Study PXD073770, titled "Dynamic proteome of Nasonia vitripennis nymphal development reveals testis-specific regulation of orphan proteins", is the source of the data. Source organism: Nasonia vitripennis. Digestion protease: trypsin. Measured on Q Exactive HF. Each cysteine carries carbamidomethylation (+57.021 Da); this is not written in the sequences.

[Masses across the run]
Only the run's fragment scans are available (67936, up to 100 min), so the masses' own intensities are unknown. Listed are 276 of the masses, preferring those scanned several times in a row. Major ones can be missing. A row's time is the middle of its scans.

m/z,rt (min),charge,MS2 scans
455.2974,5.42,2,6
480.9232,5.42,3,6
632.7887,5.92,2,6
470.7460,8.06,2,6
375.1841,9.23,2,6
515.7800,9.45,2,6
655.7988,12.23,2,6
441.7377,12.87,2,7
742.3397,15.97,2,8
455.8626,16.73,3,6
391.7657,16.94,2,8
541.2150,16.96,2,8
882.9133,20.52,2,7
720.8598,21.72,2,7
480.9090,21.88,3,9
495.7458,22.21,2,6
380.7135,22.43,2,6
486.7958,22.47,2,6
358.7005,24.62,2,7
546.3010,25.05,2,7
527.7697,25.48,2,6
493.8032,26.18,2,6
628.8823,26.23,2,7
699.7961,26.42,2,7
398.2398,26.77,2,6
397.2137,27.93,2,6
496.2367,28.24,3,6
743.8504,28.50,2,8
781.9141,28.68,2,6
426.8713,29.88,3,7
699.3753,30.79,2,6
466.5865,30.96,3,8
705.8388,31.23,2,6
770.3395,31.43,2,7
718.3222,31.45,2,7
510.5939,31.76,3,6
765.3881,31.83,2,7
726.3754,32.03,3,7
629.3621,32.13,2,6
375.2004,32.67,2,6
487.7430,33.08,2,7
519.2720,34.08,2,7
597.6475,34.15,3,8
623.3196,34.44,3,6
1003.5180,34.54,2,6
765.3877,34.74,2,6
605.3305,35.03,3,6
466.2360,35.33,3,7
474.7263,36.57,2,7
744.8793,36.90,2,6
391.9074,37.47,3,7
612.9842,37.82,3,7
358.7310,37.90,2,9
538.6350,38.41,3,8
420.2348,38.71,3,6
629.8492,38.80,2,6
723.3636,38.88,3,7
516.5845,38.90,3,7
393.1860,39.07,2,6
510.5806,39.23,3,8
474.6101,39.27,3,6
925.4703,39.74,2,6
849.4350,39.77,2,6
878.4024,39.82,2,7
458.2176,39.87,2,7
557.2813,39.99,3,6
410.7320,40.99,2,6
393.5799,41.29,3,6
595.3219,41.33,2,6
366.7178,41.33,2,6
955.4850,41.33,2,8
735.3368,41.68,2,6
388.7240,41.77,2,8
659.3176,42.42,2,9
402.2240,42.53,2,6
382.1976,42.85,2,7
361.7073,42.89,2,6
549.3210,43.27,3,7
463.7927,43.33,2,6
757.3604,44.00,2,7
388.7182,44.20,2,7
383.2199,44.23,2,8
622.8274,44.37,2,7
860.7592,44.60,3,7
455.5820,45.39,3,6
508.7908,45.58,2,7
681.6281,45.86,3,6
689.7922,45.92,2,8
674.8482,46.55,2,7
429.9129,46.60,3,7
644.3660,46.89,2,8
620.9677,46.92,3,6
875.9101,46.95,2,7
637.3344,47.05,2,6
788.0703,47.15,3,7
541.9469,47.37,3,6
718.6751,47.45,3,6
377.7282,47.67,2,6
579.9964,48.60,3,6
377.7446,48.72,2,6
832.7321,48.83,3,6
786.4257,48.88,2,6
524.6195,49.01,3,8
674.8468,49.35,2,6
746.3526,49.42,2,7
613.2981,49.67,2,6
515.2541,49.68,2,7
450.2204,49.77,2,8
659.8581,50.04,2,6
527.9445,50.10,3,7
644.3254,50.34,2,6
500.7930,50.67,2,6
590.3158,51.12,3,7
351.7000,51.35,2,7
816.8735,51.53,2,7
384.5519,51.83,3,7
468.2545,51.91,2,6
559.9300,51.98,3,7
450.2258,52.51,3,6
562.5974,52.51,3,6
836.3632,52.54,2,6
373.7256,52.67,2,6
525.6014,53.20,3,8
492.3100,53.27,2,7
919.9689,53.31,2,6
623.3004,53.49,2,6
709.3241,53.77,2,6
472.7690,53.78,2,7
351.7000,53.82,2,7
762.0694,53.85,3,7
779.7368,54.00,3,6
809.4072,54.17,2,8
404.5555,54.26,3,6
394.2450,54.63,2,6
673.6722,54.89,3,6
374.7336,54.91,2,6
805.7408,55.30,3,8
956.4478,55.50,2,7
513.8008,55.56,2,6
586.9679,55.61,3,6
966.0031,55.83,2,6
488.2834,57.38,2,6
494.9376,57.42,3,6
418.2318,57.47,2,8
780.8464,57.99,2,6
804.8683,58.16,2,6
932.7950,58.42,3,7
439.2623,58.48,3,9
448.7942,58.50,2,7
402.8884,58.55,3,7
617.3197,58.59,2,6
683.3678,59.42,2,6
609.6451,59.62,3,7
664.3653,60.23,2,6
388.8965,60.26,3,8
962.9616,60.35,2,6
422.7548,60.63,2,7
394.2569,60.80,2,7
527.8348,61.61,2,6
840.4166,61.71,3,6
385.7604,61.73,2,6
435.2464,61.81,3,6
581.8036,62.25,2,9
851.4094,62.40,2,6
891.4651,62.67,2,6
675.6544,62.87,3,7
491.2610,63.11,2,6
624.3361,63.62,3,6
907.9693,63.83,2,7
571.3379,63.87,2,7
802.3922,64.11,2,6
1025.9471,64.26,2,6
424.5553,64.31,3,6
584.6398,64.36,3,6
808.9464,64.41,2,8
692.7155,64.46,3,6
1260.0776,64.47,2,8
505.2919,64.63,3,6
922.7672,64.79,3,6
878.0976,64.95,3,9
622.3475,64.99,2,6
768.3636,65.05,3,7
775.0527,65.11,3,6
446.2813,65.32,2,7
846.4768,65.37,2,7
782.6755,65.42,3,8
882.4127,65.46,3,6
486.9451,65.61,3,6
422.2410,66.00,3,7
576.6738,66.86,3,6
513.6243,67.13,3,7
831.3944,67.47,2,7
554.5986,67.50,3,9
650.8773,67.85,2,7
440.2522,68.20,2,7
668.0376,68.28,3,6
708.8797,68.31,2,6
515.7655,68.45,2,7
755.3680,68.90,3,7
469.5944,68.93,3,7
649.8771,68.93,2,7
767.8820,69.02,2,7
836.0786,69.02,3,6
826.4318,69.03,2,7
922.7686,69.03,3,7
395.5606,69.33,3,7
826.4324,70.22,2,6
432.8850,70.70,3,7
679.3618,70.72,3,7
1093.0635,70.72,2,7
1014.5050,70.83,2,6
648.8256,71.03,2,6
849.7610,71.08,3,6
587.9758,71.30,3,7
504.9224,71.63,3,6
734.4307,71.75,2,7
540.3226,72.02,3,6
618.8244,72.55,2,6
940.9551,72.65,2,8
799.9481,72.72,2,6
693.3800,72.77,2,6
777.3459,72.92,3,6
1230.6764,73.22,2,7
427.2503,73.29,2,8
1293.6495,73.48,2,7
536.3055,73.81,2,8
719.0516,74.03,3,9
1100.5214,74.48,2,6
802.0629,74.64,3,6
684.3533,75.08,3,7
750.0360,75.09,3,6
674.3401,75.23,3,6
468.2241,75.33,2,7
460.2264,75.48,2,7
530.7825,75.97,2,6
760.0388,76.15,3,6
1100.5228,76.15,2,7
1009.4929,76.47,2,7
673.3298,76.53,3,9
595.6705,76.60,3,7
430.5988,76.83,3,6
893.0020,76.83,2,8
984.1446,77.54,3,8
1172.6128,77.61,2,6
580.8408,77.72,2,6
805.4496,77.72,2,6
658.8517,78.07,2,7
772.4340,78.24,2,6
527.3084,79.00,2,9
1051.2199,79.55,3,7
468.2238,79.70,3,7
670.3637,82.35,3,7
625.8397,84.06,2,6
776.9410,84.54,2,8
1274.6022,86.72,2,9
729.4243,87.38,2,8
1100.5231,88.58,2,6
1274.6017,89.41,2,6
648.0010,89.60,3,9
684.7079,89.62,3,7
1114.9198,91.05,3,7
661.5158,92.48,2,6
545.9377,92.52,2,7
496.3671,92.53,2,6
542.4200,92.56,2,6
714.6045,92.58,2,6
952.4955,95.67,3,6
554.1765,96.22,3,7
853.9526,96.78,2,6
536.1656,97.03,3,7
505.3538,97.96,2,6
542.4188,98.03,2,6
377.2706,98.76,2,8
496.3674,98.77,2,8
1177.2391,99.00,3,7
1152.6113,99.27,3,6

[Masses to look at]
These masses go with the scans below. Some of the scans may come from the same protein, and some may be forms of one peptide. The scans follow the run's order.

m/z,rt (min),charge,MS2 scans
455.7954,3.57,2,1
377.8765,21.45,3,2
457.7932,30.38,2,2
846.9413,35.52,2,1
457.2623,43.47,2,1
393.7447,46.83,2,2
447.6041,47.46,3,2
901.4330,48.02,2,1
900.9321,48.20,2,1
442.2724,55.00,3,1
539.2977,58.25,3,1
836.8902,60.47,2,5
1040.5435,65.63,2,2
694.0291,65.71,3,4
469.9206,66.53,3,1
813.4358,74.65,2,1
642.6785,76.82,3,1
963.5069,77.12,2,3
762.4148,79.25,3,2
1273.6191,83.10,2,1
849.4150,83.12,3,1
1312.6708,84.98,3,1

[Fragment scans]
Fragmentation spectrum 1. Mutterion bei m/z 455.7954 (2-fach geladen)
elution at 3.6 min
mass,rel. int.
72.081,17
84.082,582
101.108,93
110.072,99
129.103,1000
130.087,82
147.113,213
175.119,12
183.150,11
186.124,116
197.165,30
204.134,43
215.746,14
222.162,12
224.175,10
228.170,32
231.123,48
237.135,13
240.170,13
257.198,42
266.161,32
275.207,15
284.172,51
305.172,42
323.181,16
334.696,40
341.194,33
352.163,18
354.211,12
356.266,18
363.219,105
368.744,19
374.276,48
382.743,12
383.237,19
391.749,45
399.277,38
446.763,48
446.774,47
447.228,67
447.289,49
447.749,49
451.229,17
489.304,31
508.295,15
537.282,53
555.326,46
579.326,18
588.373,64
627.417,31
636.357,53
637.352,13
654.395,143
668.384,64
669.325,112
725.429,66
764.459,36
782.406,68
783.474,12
Matched peaks:
mz,ion
147.113,y1 +K
284.172,y2 +H
383.237,y3 +V
555.326,y5 +TA
654.395,y6 +V
391.749,y7++ +K
257.198,b2 +KK
356.266,b3 +V
627.417,b6 +TAV
382.743,b7++ +H
129.103,y1-H2O
130.087,y1-NH3
266.161,y2-H2O
240.170,b2-NH3
101.108,a1
72.081,Imm-V
84.082,Imm-K-NH3
110.072,Imm-H
Ranking:
1. KKVTAVHK (confidence 99%)
From: Isocitrate dehydrogenase [NAD] subunit, mitochondrial (100115212, A0A7M7Q8T7)

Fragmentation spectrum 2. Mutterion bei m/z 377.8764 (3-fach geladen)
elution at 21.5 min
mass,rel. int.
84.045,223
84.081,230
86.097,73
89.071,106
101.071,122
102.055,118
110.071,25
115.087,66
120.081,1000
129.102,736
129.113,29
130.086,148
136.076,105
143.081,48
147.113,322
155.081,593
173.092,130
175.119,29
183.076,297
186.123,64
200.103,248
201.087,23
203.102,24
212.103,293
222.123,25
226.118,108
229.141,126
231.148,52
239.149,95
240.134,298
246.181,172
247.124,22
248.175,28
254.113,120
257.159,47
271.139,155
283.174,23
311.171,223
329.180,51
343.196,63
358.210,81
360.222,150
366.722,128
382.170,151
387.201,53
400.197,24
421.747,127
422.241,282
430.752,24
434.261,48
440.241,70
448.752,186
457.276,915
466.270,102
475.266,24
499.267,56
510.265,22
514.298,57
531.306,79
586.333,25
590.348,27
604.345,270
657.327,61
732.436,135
Matched peaks:
mz,ion
147.113,y1 +K
246.181,y2 +V
360.222,y3 +N
457.276,y4 +P
229.141,y4++
604.345,y5 +F
732.436,y6 +K
366.722,y6++
430.752,y7++ +Q
466.270,y8++ +A
201.087,b2 +EA
129.102,y1-H2O
130.086,y1-NH3
343.196,y3-NH3
358.210,y6-NH3++
422.241,y7-NH3++
183.076,b2-H2O
254.113,b3-H2O
382.170,b4-H2O
510.265,b5-H2O
657.327,b6-H2O
102.055,a1
173.092,a2
115.087,internal AA-CO
143.081,internal AA
200.103,internal AQ
212.103,internal PN
257.159,internal QK
271.139,internal AAQ
311.171,internal PNV
475.266,internal AQKF
84.045,Imm-E-H2O
84.081,Imm-K-NH3
101.071,Imm-Q
120.081,Imm-F
Ranking:
1. EAAQKFPNVK (confidence 99%)
From: Isocitrate dehydrogenase [NAD] subunit, mitochondrial (100115212, A0A7M7Q8T7)

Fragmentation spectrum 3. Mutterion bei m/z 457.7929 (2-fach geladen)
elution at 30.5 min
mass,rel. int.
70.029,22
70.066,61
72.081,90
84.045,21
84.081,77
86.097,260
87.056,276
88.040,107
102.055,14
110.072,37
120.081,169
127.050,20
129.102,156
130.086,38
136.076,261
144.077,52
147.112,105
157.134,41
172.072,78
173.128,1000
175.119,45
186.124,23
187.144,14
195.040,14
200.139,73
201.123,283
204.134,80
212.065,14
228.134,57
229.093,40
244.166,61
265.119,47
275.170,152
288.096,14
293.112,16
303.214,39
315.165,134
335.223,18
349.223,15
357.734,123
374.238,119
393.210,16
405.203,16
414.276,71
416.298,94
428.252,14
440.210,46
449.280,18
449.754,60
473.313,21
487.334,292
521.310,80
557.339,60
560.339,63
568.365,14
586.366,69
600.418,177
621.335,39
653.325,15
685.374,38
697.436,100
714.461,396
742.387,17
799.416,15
Matched peaks:
mz,ion
147.112,y1 +K
303.214,y2 +R
416.298,y3 +L
487.334,y4 +A
600.418,y5 +L
714.461,y6 +N
357.734,y6++
414.276,y7++ +L
201.123,b2 +SL
315.165,b3 +N
428.252,b4 +L
129.102,y1-H2O
130.086,y1-NH3
697.436,y6-NH3
349.223,y6-NH3++
173.128,a2
449.280,p-NH3++
200.139,internal LN-CO
228.134,internal LN
84.081,Imm-K-NH3
86.097,Imm-L/I
87.056,Imm-N
Ranking:
1. SLNLALRK (confidence 99%)
From: Isocitrate dehydrogenase [NAD] subunit, mitochondrial (100115212, A0A7M7Q8T7)
Apparently also in the isolation window: NGGYFVAGK, 2+, precursor 456.73. Ions: b2 172.072, y2 204.134, b3 229.093, y3 275.170, y4 374.238, y5 521.310

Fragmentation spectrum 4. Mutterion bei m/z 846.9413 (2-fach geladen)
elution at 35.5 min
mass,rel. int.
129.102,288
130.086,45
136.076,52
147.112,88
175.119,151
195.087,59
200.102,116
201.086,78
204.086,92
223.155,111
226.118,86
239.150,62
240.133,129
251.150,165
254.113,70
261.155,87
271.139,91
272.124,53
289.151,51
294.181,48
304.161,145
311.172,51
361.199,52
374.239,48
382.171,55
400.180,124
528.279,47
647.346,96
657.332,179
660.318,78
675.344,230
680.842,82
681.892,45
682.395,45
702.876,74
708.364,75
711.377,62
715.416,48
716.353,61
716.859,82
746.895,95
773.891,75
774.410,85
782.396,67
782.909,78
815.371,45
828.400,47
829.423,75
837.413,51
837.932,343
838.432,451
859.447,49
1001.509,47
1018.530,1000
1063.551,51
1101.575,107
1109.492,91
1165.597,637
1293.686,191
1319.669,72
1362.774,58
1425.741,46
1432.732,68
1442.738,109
Relative to scan 2, this peptide measures about 561.26 Da heavier. Shared peaks include that scan's b2. Shifted by that mass, divided by the ion's charge: that scan's y1 to 708.364 (y5 here), y4 to 1018.530 (y8 here), y5 to 1165.597 (y9 here), y6 to 1293.686 (y10 here), y6++ to 647.346 (y10++ here).
Matched peaks:
mz,ion
175.119,y1 +R
304.161,y2 +E
708.364,y5 +KFE
1018.530,y8 +PNV
1165.597,y9 +F
1293.686,y10 +K
647.346,y10++
711.377,y11++ +Q
746.895,y12++ +A
201.086,b2 +EA
272.124,b3 +A
400.180,b4 +Q
528.279,b5 +K
675.344,b6 +F
1001.509,y8-NH3
773.891,y13-NH3++
254.113,b3-H2O
382.171,b4-H2O
657.332,b6-H2O
837.932,p-H2O++
838.432,p-NH3++
200.102,internal AQ
271.139,internal AAQ
311.172,internal PNV
Ranking:
1. EAAQKFPNVKFEER (confidence 99%)
From: Isocitrate dehydrogenase [NAD] subunit, mitochondrial (100115212, A0A7M7Q8T7)

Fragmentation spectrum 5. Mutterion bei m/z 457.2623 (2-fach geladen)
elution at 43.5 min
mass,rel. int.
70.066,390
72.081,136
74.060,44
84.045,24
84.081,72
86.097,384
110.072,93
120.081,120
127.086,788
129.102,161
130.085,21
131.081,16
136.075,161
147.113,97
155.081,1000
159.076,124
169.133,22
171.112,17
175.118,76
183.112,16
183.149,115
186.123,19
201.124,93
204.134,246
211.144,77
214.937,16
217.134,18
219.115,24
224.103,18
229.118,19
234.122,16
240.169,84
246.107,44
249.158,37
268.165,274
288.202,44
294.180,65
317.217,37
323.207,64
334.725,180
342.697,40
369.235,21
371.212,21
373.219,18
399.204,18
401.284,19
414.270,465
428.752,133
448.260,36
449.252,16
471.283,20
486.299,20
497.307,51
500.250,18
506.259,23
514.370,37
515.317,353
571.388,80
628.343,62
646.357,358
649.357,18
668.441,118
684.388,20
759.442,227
Matched peaks:
mz,ion
147.113,y1 +K
204.134,y2 +G
317.217,y3 +I
414.270,y4 +P
515.317,y5 +T
646.357,y6 +M
759.442,y7 +L
428.752,y8++ +P
155.081,b2 +GP
268.165,b3 +L
399.204,b4 +M
500.250,b5 +T
129.102,y1-H2O
130.085,y1-NH3
186.123,y2-H2O
497.307,y5-H2O
249.158,y5-H2O++
628.343,y6-H2O
127.086,a2
240.169,a3
371.212,a4
448.260,p-H2O++
171.112,internal IG
183.149,internal PL-CO
211.144,internal PL
70.066,Imm-P
74.060,Imm-T
84.081,Imm-K-NH3
86.097,Imm-L/I
Ranking:
1. GPLMTPIGK (confidence 99%)
From: Isocitrate dehydrogenase [NAD] subunit, mitochondrial (100115212, A0A7M7Q8T7)

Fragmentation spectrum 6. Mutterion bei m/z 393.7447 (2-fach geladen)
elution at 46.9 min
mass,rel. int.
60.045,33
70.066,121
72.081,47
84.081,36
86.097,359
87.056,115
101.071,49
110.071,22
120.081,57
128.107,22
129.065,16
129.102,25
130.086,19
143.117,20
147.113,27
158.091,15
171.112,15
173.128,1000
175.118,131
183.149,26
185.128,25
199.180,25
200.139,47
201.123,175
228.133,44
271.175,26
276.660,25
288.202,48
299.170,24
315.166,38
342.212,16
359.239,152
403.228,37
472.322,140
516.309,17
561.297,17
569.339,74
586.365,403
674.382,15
Matched peaks:
mz,ion
175.118,y1 +R
288.202,y2 +L
359.239,y3 +A
472.322,y4 +L
586.365,y5 +N
201.123,b2 +SL
315.166,b3 +N
158.091,y1-NH3
271.175,y2-NH3
342.212,y3-NH3
569.339,y5-NH3
60.045,a1
173.128,a2
185.128,internal LA
200.139,internal LN-CO
228.133,internal LN
299.170,internal NLA
86.097,Imm-L/I
87.056,Imm-N
Ranking:
1. SLNLALR (confidence 50%)
2. SINIALR (confidence 50%)
These differ only by I and L, which have the same mass.
From: Isocitrate dehydrogenase [NAD] subunit, mitochondrial (100115212, A0A7M7Q8T7)

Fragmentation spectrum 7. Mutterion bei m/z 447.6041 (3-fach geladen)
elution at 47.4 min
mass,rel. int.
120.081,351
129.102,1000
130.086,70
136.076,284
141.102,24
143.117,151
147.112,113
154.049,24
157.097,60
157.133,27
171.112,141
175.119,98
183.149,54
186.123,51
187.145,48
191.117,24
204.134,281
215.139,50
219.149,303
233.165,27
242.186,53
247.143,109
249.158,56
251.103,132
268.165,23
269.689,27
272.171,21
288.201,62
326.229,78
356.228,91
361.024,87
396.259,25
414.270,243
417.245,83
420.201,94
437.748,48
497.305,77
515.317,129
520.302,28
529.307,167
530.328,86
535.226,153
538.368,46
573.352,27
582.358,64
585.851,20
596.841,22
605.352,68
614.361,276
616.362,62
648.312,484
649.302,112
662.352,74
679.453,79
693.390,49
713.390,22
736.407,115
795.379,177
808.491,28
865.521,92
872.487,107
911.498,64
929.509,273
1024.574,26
Relative to scan 5, this peptide measures about 427.28 Da heavier. The peaks in common include scan 5's y1, y2, y4 and y5.
Matched peaks:
mz,ion
147.112,y1 +K
204.134,y2 +G
414.270,y4 +PI
515.317,y5 +T
662.352,y6 +M(ox)
872.487,y8 +PL
929.509,y9 +G
529.307,y10++ +K
585.851,y11++ +L
614.361,y12++ +G
171.112,b2 +IG
679.453,b7
1024.574,b10 +M(ox)TP
129.102,y1-H2O
130.086,y1-NH3
186.123,y2-H2O
396.259,y4-H2O
497.305,y5-H2O
249.158,y5-H2O++
808.491,y8-CH4SO
911.498,y9-H2O
520.302,y10-H2O++
582.358,y12-CH4SO++
605.352,y12-H2O++
143.117,a2
268.165,internal GPL
356.228,internal GLKG
Ranking:
1. IGLKGPLM(ox)TPIGK (confidence 99%)
From: Isocitrate dehydrogenase [NAD] subunit, mitochondrial (100115212, A0A7M7Q8T7)

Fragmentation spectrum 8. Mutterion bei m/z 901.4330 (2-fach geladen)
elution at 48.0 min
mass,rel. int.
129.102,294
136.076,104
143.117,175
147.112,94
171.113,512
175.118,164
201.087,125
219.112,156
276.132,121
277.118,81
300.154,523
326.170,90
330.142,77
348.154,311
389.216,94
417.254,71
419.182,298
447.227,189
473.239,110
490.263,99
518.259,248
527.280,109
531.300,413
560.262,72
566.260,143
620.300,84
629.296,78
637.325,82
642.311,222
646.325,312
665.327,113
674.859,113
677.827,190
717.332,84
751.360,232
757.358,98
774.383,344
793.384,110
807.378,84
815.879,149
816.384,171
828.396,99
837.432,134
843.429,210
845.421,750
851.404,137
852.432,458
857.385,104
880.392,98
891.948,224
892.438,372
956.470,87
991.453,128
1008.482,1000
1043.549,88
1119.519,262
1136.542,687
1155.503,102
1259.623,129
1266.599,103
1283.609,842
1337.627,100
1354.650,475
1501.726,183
Matched peaks:
mz,ion
147.112,y1 +K
417.254,y3 +NR
531.300,y4 +N
646.325,y5 +D
774.383,y6 +Q
845.421,y7 +A
1008.482,y8 +Y
1136.542,y9 +Q
1283.609,y10 +F
642.311,y10++
1354.650,y11 +A
677.827,y11++
1501.726,y12 +F
751.360,y12++
815.879,y13++ +E
851.404,y14++ +A
171.113,b2 +VA
300.154,b3 +E
447.227,b4 +F
518.259,b5 +A
665.327,b6 +F
793.384,b7 +Q
129.102,y1-H2O
629.296,y5-NH3
757.358,y6-NH3
828.396,y7-NH3
991.453,y8-NH3
1119.519,y9-NH3
560.262,y9-NH3++
1337.627,y11-NH3
807.378,y13-NH3++
143.117,a2
490.263,a5
201.087,internal AE
219.112,internal FA
276.132,internal FQ
277.118,internal EF
330.142,internal AEF-H2O
348.154,internal AEF
136.076,Imm-Y
816.384,y13++ isotope
Ranking:
1. VAEFAFQYAQDNNRK via the M+1 peak (confidence 99%)
From: Isocitrate dehydrogenase [NAD] subunit, mitochondrial (100115212, A0A7M7Q8T7)

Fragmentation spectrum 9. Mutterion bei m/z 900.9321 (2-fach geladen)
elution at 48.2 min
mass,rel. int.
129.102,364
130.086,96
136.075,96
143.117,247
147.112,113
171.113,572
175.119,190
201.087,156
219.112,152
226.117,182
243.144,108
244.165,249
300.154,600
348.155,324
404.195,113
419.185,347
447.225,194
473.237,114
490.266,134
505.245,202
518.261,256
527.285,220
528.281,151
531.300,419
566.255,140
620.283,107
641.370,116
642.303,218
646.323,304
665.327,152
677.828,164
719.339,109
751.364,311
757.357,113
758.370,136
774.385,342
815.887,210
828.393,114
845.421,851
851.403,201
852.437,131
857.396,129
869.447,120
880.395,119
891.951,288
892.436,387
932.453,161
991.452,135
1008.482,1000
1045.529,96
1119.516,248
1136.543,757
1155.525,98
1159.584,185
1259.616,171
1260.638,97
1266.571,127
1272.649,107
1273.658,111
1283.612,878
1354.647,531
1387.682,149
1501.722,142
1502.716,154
Matched peaks:
mz,ion
147.112,y1 +K
531.300,y4 +NNR
646.323,y5 +D
774.385,y6 +Q
845.421,y7 +A
1008.482,y8 +Y
1136.543,y9 +Q
1283.612,y10 +F
642.303,y10++
1354.647,y11 +A
677.828,y11++
1501.722,y12 +F
751.364,y12++
815.887,y13++ +E
851.403,y14++ +A
171.113,b2 +VA
300.154,b3 +E
447.225,b4 +F
518.261,b5 +A
665.327,b6 +F
129.102,y1-H2O
130.086,y1-NH3
757.357,y6-NH3
828.393,y7-NH3
991.452,y8-NH3
1119.516,y9-NH3
1266.571,y10-NH3
143.117,a2
490.266,a5
201.087,internal AE
219.112,internal FA
348.155,internal AEF
136.075,Imm-Y
1502.716,y12 isotope
Ranking:
1. VAEFAFQYAQDNNRK (confidence 90%)
From: Isocitrate dehydrogenase [NAD] subunit, mitochondrial (100115212, A0A7M7Q8T7)

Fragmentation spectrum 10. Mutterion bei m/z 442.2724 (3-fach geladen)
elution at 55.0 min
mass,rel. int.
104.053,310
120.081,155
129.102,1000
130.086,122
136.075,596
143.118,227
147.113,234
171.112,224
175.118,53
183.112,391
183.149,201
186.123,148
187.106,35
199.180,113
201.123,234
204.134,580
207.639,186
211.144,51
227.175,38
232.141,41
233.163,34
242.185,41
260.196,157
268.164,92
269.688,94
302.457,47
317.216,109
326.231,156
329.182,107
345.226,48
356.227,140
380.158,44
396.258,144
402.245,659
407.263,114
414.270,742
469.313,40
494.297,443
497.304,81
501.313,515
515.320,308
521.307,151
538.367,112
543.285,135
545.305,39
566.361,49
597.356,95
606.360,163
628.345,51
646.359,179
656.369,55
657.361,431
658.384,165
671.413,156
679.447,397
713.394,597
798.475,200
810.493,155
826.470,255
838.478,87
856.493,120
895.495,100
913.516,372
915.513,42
Against scan 7, the neutral mass is about 16.00 Da lighter. The peaks in common include that scan's b2, b7, y1, y2, y4 and y5. Shifted by that mass, divided by the ion's charge: scan 7's y6 to 646.359, y8 to 856.493, y9 to 913.516, y10++ to 521.307, y12++ to 606.360.
Matched peaks:
mz,ion
147.113,y1 +K
204.134,y2 +G
317.216,y3 +I
414.270,y4 +P
207.639,y4++
515.320,y5 +T
646.359,y6 +M
856.493,y8 +PL
913.516,y9 +G
521.307,y10++ +K
606.360,y12++ +GL
171.112,b2 +IG
469.313,b5 +LKG
566.361,b6 +P
679.447,b7 +L
810.493,b8 +M
129.102,y1-H2O
130.086,y1-NH3
186.123,y2-H2O
187.106,y2-NH3
396.258,y4-H2O
497.304,y5-H2O
628.345,y6-H2O
838.478,y8-H2O
895.495,y9-H2O
597.356,y12-H2O++
143.118,a2
538.367,a6
268.164,internal GPL
356.227,internal GLKG
104.053,Imm-M
Ranking:
1. IGLKGPLMTPIGK (confidence 99%)
From: Isocitrate dehydrogenase [NAD] subunit, mitochondrial (100115212, A0A7M7Q8T7)

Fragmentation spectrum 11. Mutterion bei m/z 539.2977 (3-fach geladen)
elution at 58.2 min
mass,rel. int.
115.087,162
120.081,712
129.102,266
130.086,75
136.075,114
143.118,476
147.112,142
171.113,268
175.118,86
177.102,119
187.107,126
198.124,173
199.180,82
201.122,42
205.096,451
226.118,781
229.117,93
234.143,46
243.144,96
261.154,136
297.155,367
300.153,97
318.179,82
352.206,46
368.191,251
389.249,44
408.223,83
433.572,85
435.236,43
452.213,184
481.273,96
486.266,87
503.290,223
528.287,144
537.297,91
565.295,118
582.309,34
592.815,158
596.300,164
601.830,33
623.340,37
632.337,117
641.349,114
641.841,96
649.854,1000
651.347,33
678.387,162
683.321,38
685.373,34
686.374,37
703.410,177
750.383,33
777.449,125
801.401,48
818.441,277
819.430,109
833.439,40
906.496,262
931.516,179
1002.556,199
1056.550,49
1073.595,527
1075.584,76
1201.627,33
Matched peaks:
mz,ion
147.112,y1 +K
261.154,y2 +N
389.249,y3 +K
503.290,y4 +N
703.410,y6 +SI
352.206,y6++
818.441,y7 +D
931.516,y8 +I
1002.556,y9 +A
1073.595,y10 +A
537.297,y10++
649.854,y12++ +PQ
433.572,y12+++
205.096,b2 +FG
318.179,b3 +I
685.373,b7
129.102,y1-H2O
130.086,y1-NH3
243.144,y2-H2O
486.266,y4-NH3
686.374,y6-NH3
801.401,y7-NH3
1056.550,y10-NH3
528.287,y10-H2O++
592.815,y11-NH3++
641.349,y12-NH3++
177.102,a2
198.124,internal PQ-CO
201.122,internal SI
226.118,internal PQ
229.117,internal ID
297.155,internal PQA
368.191,internal PQAA
481.273,internal PQAAI
596.300,internal PQAAID
120.081,Imm-F
Ranking:
1. FGIPQAAIDSINKNK (confidence 99%)
From: Isocitrate dehydrogenase [NAD] subunit, mitochondrial (100115212, A0A7M7Q8T7)
Apparently also in the isolation window: AVEVLISMSK, 2+, precursor 538.80. Ions: b2 171.113, y2 234.143, b3 300.153, y4 452.213, y6 678.387, y7 777.449, y8 906.496

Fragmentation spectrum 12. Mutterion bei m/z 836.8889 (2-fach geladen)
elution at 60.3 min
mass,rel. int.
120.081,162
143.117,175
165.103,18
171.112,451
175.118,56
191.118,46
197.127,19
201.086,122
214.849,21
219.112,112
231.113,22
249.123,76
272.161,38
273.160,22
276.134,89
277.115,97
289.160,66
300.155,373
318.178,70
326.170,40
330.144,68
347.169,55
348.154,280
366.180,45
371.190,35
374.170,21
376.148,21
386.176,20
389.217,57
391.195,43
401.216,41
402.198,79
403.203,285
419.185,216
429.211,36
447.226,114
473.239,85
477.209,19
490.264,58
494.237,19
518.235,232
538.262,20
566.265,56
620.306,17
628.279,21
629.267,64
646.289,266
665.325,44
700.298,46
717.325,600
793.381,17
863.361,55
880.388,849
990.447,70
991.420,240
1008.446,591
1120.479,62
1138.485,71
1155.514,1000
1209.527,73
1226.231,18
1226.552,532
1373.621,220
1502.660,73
Against scan 9, this peptide measures about 128.09 Da lighter. Recurring here: that scan's b2, b3, b4 and b6. Moved by the same mass: that scan's y4 to 403.203 (y3 here), y5 to 518.235 (y4 here), y6 to 646.289 (y5 here), y7 to 717.325 (y6 here), y8 to 880.388 (y7 here).
Matched peaks:
mz,ion
175.118,y1 +R
289.160,y2 +N
403.203,y3 +N
518.235,y4 +D
646.289,y5 +Q
717.325,y6 +A
880.388,y7 +Y
1008.446,y8 +Q
1155.514,y9 +F
1226.552,y10 +A
1373.621,y11 +F
1502.660,y12 +E
171.112,b2 +VA
300.155,b3 +E
447.226,b4 +F
665.325,b6 +AF
793.381,b7 +Q
386.176,y3-NH3
628.279,y5-H2O
629.267,y5-NH3
700.298,y6-NH3
863.361,y7-NH3
991.420,y8-NH3
1138.485,y9-NH3
1209.527,y10-NH3
429.211,b4-H2O
143.117,a2
272.161,a3
191.118,internal FA-CO
201.086,internal AE
219.112,internal FA
249.123,internal EF-CO
276.134,internal FQ
277.115,internal EF
330.144,internal AEF-H2O
347.169,internal AFQ
348.154,internal AEF
366.180,internal FAF
494.237,internal FAFQ
120.081,Imm-F
Ranking:
1. VAEFAFQYAQDNNR (confidence 99%)
From: Isocitrate dehydrogenase [NAD] subunit, mitochondrial (100115212, A0A7M7Q8T7)

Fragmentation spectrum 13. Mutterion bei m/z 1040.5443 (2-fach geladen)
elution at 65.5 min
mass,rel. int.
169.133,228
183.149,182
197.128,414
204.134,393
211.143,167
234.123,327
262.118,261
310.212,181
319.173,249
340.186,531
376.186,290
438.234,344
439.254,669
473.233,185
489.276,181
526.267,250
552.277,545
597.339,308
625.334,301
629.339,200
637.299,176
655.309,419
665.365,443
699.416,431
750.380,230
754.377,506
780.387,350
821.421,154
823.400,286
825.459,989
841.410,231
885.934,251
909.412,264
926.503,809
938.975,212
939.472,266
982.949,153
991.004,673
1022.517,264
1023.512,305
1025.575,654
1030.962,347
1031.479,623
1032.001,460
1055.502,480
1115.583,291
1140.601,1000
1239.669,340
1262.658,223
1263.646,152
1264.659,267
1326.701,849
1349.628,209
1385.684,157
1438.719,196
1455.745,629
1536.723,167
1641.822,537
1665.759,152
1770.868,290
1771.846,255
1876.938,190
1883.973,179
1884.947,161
Matched peaks:
mz,ion
204.134,y2 +GK
473.233,y5 +GPD
629.339,y6 +R
825.459,y8 +PV
926.503,y9 +T
1025.575,y10 +V
1140.601,y11 +D
1239.669,y12 +V
1326.701,y13 +S
1455.745,y14 +E
1641.822,y15 +W
821.421,y15++
1770.868,y16 +E
885.934,y16++
991.004,y18++ +PI
197.128,b2 +VP
310.212,b3 +I
439.254,b4 +E
625.334,b5 +W
754.377,b6 +E
841.410,b7 +S
1055.502,b9 +VD
1876.938,b17
938.975,b17++
1438.719,y14-NH3
823.400,b7-H2O
169.133,a2
597.339,a5
183.149,internal PI-CO
211.143,internal PI
340.186,internal PIE
526.267,internal PIEW
655.309,internal PIEWE
939.472,b17++ isotope
Ranking:
1. VPIEWESVDVTPVRGPDGK (confidence 99%)
From: Isocitrate dehydrogenase [NAD] subunit, mitochondrial (100115212, A0A7M7Q8T7)

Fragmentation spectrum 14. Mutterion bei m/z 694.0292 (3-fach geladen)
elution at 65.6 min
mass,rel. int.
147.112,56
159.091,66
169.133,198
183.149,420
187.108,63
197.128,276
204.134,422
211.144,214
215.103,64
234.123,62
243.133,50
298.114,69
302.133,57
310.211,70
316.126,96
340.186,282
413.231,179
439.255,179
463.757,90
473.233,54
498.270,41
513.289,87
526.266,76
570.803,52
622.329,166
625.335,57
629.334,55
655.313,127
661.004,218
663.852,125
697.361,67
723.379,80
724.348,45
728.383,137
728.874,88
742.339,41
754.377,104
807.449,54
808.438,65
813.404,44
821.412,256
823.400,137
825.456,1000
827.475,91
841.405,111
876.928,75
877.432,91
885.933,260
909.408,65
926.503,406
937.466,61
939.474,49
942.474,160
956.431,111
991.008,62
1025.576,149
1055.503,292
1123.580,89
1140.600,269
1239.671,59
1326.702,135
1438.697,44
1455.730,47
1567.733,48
The same neutral mass as scan 13, in a different charge state and at about the same time. The peaks in common include that scan's y10, y11, y12, y13, y14, y15++, y16++ and y18++.
Matched peaks:
mz,ion
147.112,y1 +K
204.134,y2 +G
473.233,y5 +GPD
629.334,y6 +R
825.456,y8 +PV
413.231,y8++
926.503,y9 +T
463.757,y9++
1025.576,y10 +V
513.289,y10++
1140.600,y11 +D
570.803,y11++
1239.671,y12 +V
1326.702,y13 +S
663.852,y13++
1455.730,y14 +E
728.383,y14++
821.412,y15++ +W
885.933,y16++ +E
942.474,y17++ +I
991.008,y18++ +P
661.004,y18+++
197.128,b2 +VP
310.211,b3 +I
439.255,b4 +E
625.335,b5 +W
754.377,b6 +E
841.405,b7 +S
1055.503,b9 +VD
187.108,y2-NH3
302.133,y3-NH3
807.449,y8-H2O
808.438,y8-NH3
1123.580,y11-NH3
1438.697,y14-NH3
876.928,y16-H2O++
877.432,y16-NH3++
823.400,b7-H2O
169.133,a2
183.149,internal PI-CO
211.144,internal PI
215.103,internal VD
243.133,internal IE
340.186,internal PIE
526.266,internal PIEW
622.329,internal PVRGPD
742.339,internal PIEWES
159.091,Imm-W
Ranking:
1. VPIEWESVDVTPVRGPDGK (confidence 99%)
From: Isocitrate dehydrogenase [NAD] subunit, mitochondrial (100115212, A0A7M7Q8T7)

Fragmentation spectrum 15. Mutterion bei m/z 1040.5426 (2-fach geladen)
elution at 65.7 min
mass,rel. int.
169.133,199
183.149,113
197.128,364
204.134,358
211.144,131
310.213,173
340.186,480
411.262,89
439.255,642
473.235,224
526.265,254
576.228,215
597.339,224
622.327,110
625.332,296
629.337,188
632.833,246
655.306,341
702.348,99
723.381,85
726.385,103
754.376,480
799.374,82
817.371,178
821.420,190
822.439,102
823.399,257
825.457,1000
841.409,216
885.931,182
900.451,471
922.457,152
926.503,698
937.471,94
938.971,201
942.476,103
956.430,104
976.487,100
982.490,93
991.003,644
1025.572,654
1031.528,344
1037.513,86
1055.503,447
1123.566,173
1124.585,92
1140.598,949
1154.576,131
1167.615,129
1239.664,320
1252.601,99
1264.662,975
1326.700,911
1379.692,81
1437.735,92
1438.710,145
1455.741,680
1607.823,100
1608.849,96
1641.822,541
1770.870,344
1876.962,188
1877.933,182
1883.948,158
The same precursor as scan 13 and at about the same time. Recurring here: scan 13's y12, y13, y14, y15, y15++, y16, y16++ and y18++.
Matched peaks:
mz,ion
204.134,y2 +GK
473.235,y5 +GPD
629.337,y6 +R
825.457,y8 +PV
926.503,y9 +T
1025.572,y10 +V
1140.598,y11 +D
1239.664,y12 +V
1326.700,y13 +S
1455.741,y14 +E
1641.822,y15 +W
821.420,y15++
1770.870,y16 +E
885.931,y16++
1883.948,y17 +I
942.476,y17++
991.003,y18++ +P
197.128,b2 +VP
310.213,b3 +I
439.255,b4 +E
625.332,b5 +W
754.376,b6 +E
841.409,b7 +S
1055.503,b9 +VD
1154.576,b10 +V
938.971,b17++
1123.566,y11-NH3
1437.735,y14-H2O
1438.710,y14-NH3
982.490,y18-NH3++
823.399,b7-H2O
169.133,a2
411.262,a4
597.339,a5
726.385,a6
1031.528,p-H2O++
183.149,internal PI-CO
211.144,internal PI
340.186,internal PIE
526.265,internal PIEW
622.327,internal PVRGPD
655.306,internal PIEWE
Ranking:
1. VPIEWESVDVTPVRGPDGK (confidence 99%)
From: Isocitrate dehydrogenase [NAD] subunit, mitochondrial (100115212, A0A7M7Q8T7)
Apparently also in the isolation window: LGAPDFTDPPAVPTPQSGASR, 2+, precursor 1041.03. Ions: b7 702.348, b8 817.371, y9 900.451, y12 1167.615, y13 1264.662, b14 1379.692

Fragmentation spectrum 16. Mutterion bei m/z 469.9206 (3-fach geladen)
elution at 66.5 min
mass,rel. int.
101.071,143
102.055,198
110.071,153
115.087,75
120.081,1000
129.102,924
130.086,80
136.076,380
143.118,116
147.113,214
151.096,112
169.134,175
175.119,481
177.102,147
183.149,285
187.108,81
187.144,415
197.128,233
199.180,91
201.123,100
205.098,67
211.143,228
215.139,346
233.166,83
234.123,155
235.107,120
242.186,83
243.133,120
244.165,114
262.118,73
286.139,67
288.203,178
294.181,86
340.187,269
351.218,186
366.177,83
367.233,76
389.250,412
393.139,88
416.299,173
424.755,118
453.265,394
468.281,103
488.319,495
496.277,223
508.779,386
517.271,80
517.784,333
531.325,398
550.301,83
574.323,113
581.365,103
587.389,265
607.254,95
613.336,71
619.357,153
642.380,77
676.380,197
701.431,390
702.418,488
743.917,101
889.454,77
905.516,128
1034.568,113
Matched peaks:
mz,ion
175.119,y1 +R
288.203,y2 +I
389.250,y3 +T
488.319,y4 +V
587.389,y5 +V
702.418,y6 +D
215.139,b2 +TL
197.128,b2-H2O
187.144,a2
393.139,internal YDN
136.076,Imm-Y
Ranking:
1. TLYDNVDVVTIR (confidence 99%)
From: Isocitrate dehydrogenase [NAD] subunit, mitochondrial (100115212, A0A7M7Q8T7)

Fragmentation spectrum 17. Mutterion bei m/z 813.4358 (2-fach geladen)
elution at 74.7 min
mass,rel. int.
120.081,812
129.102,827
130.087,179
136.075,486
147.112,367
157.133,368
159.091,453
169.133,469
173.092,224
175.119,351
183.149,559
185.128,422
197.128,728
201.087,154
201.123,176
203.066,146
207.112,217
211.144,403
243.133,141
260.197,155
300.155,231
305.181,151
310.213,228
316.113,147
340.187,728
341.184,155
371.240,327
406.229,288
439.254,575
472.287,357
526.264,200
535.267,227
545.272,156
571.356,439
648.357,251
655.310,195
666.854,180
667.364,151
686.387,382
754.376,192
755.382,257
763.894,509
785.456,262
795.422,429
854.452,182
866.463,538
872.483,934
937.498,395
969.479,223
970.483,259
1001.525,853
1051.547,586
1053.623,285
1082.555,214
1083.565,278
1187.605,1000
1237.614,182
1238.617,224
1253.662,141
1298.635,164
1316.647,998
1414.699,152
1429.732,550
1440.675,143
Against scan 14, this peptide measures about 454.21 Da lighter. Shared peaks include scan 14's b2, b3, b4 and b6. Moved by the same mass: scan 14's y8 to 371.240 (y3 here), y9 to 472.287 (y4 here), y10 to 571.356 (y5 here), y11 to 686.387 (y6 here), y12 to 785.456 (y7 here).
Matched peaks:
mz,ion
175.119,y1 +R
371.240,y3 +PV
472.287,y4 +T
571.356,y5 +V
686.387,y6 +D
785.456,y7 +V
872.483,y8 +S
1001.525,y9 +E
1187.605,y10 +W
1316.647,y11 +E
1429.732,y12 +I
763.894,y13++ +P
197.128,b2 +VP
310.213,b3 +I
439.254,b4 +E
754.376,b6 +WE
1298.635,y11-H2O
755.382,y13-NH3++
1237.614,b11-H2O
169.133,a2
183.149,internal PI-CO
201.123,internal VT
211.144,internal PI
243.133,internal IE
340.187,internal PIE
526.264,internal PIEW
655.310,internal PIEWE
159.091,Imm-W
1238.617,b11-H2O isotope
Ranking:
1. VPIEWESVDVTPVR (confidence 90%)
From: Isocitrate dehydrogenase [NAD] subunit, mitochondrial (100115212, A0A7M7Q8T7)

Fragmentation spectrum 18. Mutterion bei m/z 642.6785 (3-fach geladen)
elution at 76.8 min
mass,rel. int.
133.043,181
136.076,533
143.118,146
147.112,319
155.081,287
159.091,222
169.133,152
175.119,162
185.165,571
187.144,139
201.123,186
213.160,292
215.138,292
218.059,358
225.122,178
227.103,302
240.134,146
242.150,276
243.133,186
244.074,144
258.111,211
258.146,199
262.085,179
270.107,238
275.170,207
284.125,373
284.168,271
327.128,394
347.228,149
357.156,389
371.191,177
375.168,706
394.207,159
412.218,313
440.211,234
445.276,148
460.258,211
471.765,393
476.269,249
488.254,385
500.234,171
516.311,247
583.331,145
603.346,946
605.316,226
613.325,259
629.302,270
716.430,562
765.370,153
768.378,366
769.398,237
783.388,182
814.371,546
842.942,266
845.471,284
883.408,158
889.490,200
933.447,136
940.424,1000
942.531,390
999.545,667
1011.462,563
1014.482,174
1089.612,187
Matched peaks:
mz,ion
147.112,y1 +K
275.170,y2 +Q
445.276,y4 +AV
516.311,y5 +A
603.346,y6 +S
716.430,y7 +I
845.471,y8 +E
942.531,y9 +P
471.765,y9++
999.545,y10 +G
262.085,b2 +CT
375.168,b3 +L
488.254,b4 +I
814.371,b8
258.146,y2-NH3
244.074,b2-H2O
357.156,b3-H2O
133.043,a1
460.258,a4
242.150,internal AAV
270.107,internal PGD
284.125,internal GPE
327.128,internal PGDG
440.211,internal PGDGI
Ranking:
1. CTLIPGDGIGPEISAAVQK (confidence 90%)
From: Isocitrate dehydrogenase [NAD] subunit, mitochondrial (100115212, A0A7M7Q8T7)

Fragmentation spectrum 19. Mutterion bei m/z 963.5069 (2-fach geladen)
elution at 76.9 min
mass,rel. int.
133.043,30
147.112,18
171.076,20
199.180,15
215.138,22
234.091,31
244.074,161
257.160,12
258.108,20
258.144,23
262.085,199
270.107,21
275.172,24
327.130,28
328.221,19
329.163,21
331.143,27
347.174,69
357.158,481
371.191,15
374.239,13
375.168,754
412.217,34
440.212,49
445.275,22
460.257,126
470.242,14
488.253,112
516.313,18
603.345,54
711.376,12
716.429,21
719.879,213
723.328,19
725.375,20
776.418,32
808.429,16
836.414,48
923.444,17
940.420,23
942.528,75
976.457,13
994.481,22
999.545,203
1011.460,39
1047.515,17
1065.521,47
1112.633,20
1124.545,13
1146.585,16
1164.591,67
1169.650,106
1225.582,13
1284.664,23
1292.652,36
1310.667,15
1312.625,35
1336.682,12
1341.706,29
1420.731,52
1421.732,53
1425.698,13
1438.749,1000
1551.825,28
The same neutral mass as scan 18, at another charge and at about the same time. Shared peaks include that scan's y1, y2, y4, y5, y6, y7, y9 and y10.
Matched peaks:
mz,ion
147.112,y1 +K
275.172,y2 +Q
374.239,y3 +V
445.275,y4 +A
516.313,y5 +A
603.345,y6 +S
716.429,y7 +I
942.528,y9 +PE
999.545,y10 +G
1112.633,y11 +I
1169.650,y12 +G
1284.664,y13 +D
1341.706,y14 +G
1438.749,y15 +P
719.879,y15++
1551.825,y16 +I
776.418,y16++
262.085,b2 +CT
375.168,b3 +L
488.253,b4 +I
257.160,y2-H2O
258.144,y2-NH3
1420.731,y15-H2O
1421.732,y15-NH3
244.074,b2-H2O
357.158,b3-H2O
470.242,b4-H2O
133.043,a1
234.091,a2
347.174,a3
460.257,a4
215.138,internal TL
270.107,internal PGD
327.130,internal PGDG
328.221,internal TLI
440.212,internal PGDGI
Ranking:
1. CTLIPGDGIGPEISAAVQK (confidence 99%)
From: Isocitrate dehydrogenase [NAD] subunit, mitochondrial (100115212, A0A7M7Q8T7)
Apparently also in the isolation window: LEQELSTLAGDYEEVTK, 2+, precursor 962.97. Ions: b3 371.191, y8 940.420, y9 1011.460, y10 1124.545, y12 1312.625, y13 1425.698

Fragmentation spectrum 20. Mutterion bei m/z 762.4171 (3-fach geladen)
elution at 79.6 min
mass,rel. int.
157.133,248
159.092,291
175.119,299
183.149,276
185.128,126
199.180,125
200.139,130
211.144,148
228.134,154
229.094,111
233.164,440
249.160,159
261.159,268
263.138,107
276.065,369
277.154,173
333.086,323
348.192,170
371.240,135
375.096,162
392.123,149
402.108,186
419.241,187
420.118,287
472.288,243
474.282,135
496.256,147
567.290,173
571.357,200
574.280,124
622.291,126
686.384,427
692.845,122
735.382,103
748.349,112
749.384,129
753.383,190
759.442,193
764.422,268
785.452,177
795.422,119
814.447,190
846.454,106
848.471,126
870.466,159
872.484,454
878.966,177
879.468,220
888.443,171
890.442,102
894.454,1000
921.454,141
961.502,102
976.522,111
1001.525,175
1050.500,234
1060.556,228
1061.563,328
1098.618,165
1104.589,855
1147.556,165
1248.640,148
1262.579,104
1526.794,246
Relative to scan 17, this peptide measures about 659.37 Da heavier. The peaks in common include that scan's y1, y3, y4, y5, y6, y7, y8 and y9. Moved by the same mass: that scan's b4 to 1098.618 (b10 here).
Matched peaks:
mz,ion
175.119,y1 +R
371.240,y3 +PV
472.288,y4 +T
571.357,y5 +V
686.384,y6 +D
785.452,y7 +V
872.484,y8 +S
1001.525,y9 +E
1526.794,y13
261.159,b2 +IF
759.442,b7
1098.618,b10 +PIE
228.134,y4-NH3++
233.164,a2
159.092,Imm-W
Ranking:
1. IFEAAKVPIEWESVDVTPVR (confidence 90%)
From: Isocitrate dehydrogenase [NAD] subunit, mitochondrial (100115212, A0A7M7Q8T7)

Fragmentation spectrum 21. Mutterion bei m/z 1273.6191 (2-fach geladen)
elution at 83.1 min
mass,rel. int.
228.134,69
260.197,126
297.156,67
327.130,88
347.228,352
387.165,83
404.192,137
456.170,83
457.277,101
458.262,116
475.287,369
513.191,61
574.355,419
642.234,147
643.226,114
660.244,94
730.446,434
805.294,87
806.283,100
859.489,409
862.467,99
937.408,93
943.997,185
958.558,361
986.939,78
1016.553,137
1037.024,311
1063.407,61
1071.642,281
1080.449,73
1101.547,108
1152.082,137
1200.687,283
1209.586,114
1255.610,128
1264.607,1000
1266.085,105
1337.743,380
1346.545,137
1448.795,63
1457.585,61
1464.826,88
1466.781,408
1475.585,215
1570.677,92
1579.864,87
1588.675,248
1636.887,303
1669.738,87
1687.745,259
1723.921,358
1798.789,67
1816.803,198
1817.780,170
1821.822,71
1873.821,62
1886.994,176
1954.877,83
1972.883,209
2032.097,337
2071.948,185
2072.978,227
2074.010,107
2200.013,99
Matched peaks:
mz,ion
260.197,y2 +IK
347.228,y3 +S
475.287,y4 +Q
574.355,y5 +V
730.446,y7 +GV
859.489,y8 +E
958.558,y9 +V
1071.642,y10 +I
1200.687,y11 +E
1337.743,y12 +H
1466.781,y13 +E
1579.864,y14 +I
1636.887,y15 +G
1723.921,y16 +S
862.467,y16++
1886.994,y17 +Y
943.997,y17++
1037.024,y19++ +GE
1101.547,y20++ +E
1152.082,y21++ +T
660.244,b6
1080.449,b10
1346.545,b12 +EH
1475.585,b13 +E
1588.675,b14 +I
1687.745,b15 +V
1816.803,b16 +E
1873.821,b17 +G
937.408,b17++
1972.883,b18 +V
986.939,b18++
2071.948,b19 +V
2200.013,b20 +Q
457.277,y4-H2O
458.262,y4-NH3
327.130,b3-H2O
456.170,b4-H2O
513.191,b5-H2O
642.234,b6-H2O
643.226,b6-NH3
805.294,b7-H2O
806.283,b7-NH3
1457.585,b13-H2O
1570.677,b14-H2O
1669.738,b15-H2O
1798.789,b16-H2O
1954.877,b18-H2O
1264.607,p-H2O++
228.134,internal VQ
Ranking:
1. ENTEGEYSGIEHEIVEGVVQSIK (confidence 99%)
From: Isocitrate dehydrogenase [NAD] subunit, mitochondrial (100115212, A0A7M7Q8T7)

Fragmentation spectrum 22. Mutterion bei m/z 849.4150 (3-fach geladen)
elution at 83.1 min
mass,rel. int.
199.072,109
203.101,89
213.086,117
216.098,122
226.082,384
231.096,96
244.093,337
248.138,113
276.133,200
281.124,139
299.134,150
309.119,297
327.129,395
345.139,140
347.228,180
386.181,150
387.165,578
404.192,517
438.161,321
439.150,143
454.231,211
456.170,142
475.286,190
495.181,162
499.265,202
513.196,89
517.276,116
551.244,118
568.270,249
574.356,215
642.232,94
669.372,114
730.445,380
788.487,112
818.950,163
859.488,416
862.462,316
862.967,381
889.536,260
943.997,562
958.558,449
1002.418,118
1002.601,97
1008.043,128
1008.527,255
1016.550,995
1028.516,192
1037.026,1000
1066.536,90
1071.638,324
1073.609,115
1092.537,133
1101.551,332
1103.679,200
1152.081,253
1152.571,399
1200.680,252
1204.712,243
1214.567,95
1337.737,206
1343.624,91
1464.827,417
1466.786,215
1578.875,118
The same neutral mass as scan 21, at another charge and at about the same time. The peaks in common include that scan's y11, y12, y13, y16++, y17++, y19++, y20++ and y21++.
Matched peaks:
mz,ion
347.228,y3 +SIK
475.286,y4 +Q
574.356,y5 +V
730.445,y7 +GV
859.488,y8 +E
958.558,y9 +V
1071.638,y10 +I
1200.680,y11 +E
1337.737,y12 +H
669.372,y12++
1466.786,y13 +E
818.950,y15++ +GI
862.462,y16++ +S
943.997,y17++ +Y
1008.527,y18++ +E
1037.026,y19++ +G
1101.551,y20++ +E
1152.081,y21++ +T
244.093,b2 +EN
345.139,b3 +T
1028.516,y19-NH3++
1092.537,y20-H2O++
226.082,b2-H2O
327.129,b3-H2O
456.170,b4-H2O
513.196,b5-H2O
642.232,b6-H2O
216.098,a2
203.101,internal TE-CO
213.086,internal TE-H2O
231.096,internal TE
862.967,y16++ isotope
Ranking:
1. ENTEGEYSGIEHEIVEGVVQSIK (confidence 99%)
From: Isocitrate dehydrogenase [NAD] subunit, mitochondrial (100115212, A0A7M7Q8T7)
Apparently also in the isolation window: QFQIPGGLENPYTTLTALDLTKK, 3+, precursor 850.13. Ions: b2 276.133, b3 404.192, b4 517.276, y7 788.487, y8 889.536, y11 1204.712, y13 1464.827, y14 1578.875

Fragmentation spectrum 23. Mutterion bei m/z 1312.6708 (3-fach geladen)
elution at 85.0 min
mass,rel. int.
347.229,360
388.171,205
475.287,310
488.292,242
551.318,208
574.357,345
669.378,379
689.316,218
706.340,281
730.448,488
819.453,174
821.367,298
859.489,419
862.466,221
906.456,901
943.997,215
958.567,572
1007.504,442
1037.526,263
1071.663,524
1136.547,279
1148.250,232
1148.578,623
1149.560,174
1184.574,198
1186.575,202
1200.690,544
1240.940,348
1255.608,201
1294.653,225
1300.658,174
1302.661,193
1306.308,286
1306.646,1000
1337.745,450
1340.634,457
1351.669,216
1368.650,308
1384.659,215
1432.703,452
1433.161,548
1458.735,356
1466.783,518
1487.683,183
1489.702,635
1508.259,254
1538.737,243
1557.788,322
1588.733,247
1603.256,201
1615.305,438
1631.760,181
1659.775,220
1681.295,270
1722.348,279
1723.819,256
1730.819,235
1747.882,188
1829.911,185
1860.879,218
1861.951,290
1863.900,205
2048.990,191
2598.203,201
Matched peaks:
mz,ion
347.229,y3 +SIK
475.287,y4 +Q
574.357,y5 +V
730.448,y7 +GV
859.489,y8 +E
958.567,y9 +V
1200.690,y11 +EI
1337.745,y12 +H
669.378,y12++
1466.783,y13 +E
862.466,y16++ +SGI
943.997,y17++ +Y
1351.669,y24++
1458.735,y26++ +TI
1508.259,y27++ +V
1557.788,y28++ +V
1615.305,y29++ +D
1240.940,y33+++
706.340,b6
821.367,b7 +D
2048.990,b18
2598.203,b23
1538.737,b27++
1603.256,b28++ +E
1631.760,b29++ +G
1681.295,b30++ +V
1730.819,b31++ +V
689.316,b6-NH3
1722.348,b31-NH3++
1306.308,p-H2O+++
1306.646,p-NH3+++
Ranking:
1. TLYDNVDVVTIRENTEGEYSGIEHEIVEGVVQSIK via the M+1 peak (confidence 90%)
From: Isocitrate dehydrogenase [NAD] subunit, mitochondrial (100115212, A0A7M7Q8T7)

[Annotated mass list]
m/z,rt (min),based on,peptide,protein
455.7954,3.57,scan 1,KKVTAVHK,"Isocitrate dehydrogenase [NAD] subunit, mitochondrial (A0A7M7Q8T7)"
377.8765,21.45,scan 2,EAAQKFPNVK,"Isocitrate dehydrogenase [NAD] subunit, mitochondrial (A0A7M7Q8T7)"
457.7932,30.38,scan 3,SLNLALRK,"Isocitrate dehydrogenase [NAD] subunit, mitochondrial (A0A7M7Q8T7)"
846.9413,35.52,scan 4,EAAQKFPNVKFEER,"Isocitrate dehydrogenase [NAD] subunit, mitochondrial (A0A7M7Q8T7)"
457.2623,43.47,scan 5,GPLMTPIGK,"Isocitrate dehydrogenase [NAD] subunit, mitochondrial (A0A7M7Q8T7)"
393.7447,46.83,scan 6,SLNLALR (I or L uncertain),"Isocitrate dehydrogenase [NAD] subunit, mitochondrial (A0A7M7Q8T7)"
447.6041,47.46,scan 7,IGLKGPLM(ox)TPIGK,"Isocitrate dehydrogenase [NAD] subunit, mitochondrial (A0A7M7Q8T7)"
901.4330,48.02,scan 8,VAEFAFQYAQDNNRK via the M+1 peak,"Isocitrate dehydrogenase [NAD] subunit, mitochondrial (A0A7M7Q8T7)"
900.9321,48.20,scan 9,VAEFAFQYAQDNNRK,"Isocitrate dehydrogenase [NAD] subunit, mitochondrial (A0A7M7Q8T7)"
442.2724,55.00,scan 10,IGLKGPLMTPIGK,"Isocitrate dehydrogenase [NAD] subunit, mitochondrial (A0A7M7Q8T7)"
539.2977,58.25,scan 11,FGIPQAAIDSINKNK,"Isocitrate dehydrogenase [NAD] subunit, mitochondrial (A0A7M7Q8T7)"
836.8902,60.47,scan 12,VAEFAFQYAQDNNR,"Isocitrate dehydrogenase [NAD] subunit, mitochondrial (A0A7M7Q8T7)"
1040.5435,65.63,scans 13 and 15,VPIEWESVDVTPVRGPDGK,"Isocitrate dehydrogenase [NAD] subunit, mitochondrial (A0A7M7Q8T7)"
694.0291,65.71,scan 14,VPIEWESVDVTPVRGPDGK,"Isocitrate dehydrogenase [NAD] subunit, mitochondrial (A0A7M7Q8T7)"
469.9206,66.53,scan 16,TLYDNVDVVTIR,"Isocitrate dehydrogenase [NAD] subunit, mitochondrial (A0A7M7Q8T7)"
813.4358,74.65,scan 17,VPIEWESVDVTPVR,"Isocitrate dehydrogenase [NAD] subunit, mitochondrial (A0A7M7Q8T7)"
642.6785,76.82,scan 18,CTLIPGDGIGPEISAAVQK,"Isocitrate dehydrogenase [NAD] subunit, mitochondrial (A0A7M7Q8T7)"
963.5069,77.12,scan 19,CTLIPGDGIGPEISAAVQK,"Isocitrate dehydrogenase [NAD] subunit, mitochondrial (A0A7M7Q8T7)"
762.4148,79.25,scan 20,IFEAAKVPIEWESVDVTPVR,"Isocitrate dehydrogenase [NAD] subunit, mitochondrial (A0A7M7Q8T7)"
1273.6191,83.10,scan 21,ENTEGEYSGIEHEIVEGVVQSIK,"Isocitrate dehydrogenase [NAD] subunit, mitochondrial (A0A7M7Q8T7)"
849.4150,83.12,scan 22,ENTEGEYSGIEHEIVEGVVQSIK,"Isocitrate dehydrogenase [NAD] subunit, mitochondrial (A0A7M7Q8T7)"
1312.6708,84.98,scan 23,TLYDNVDVVTIRENTEGEYSGIEHEIVEGVVQSIK via the M+1 peak,"Isocitrate dehydrogenase [NAD] subunit, mitochondrial (A0A7M7Q8T7)"

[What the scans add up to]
- Scans 1, 2, 3, 4, 5, 6, 7, 8, 9, 10, 11, 12, 13, 14, 15, 16, 17, 18, 19, 20, 21, 22 and 23: 17 peptides of Isocitrate dehydrogenase [NAD] subunit, mitochondrial (100115212, A0A7M7Q8T7). These scans cover residues 43-114, 118-125, 144-178, 188-209 and 226-239 of its 375 residues.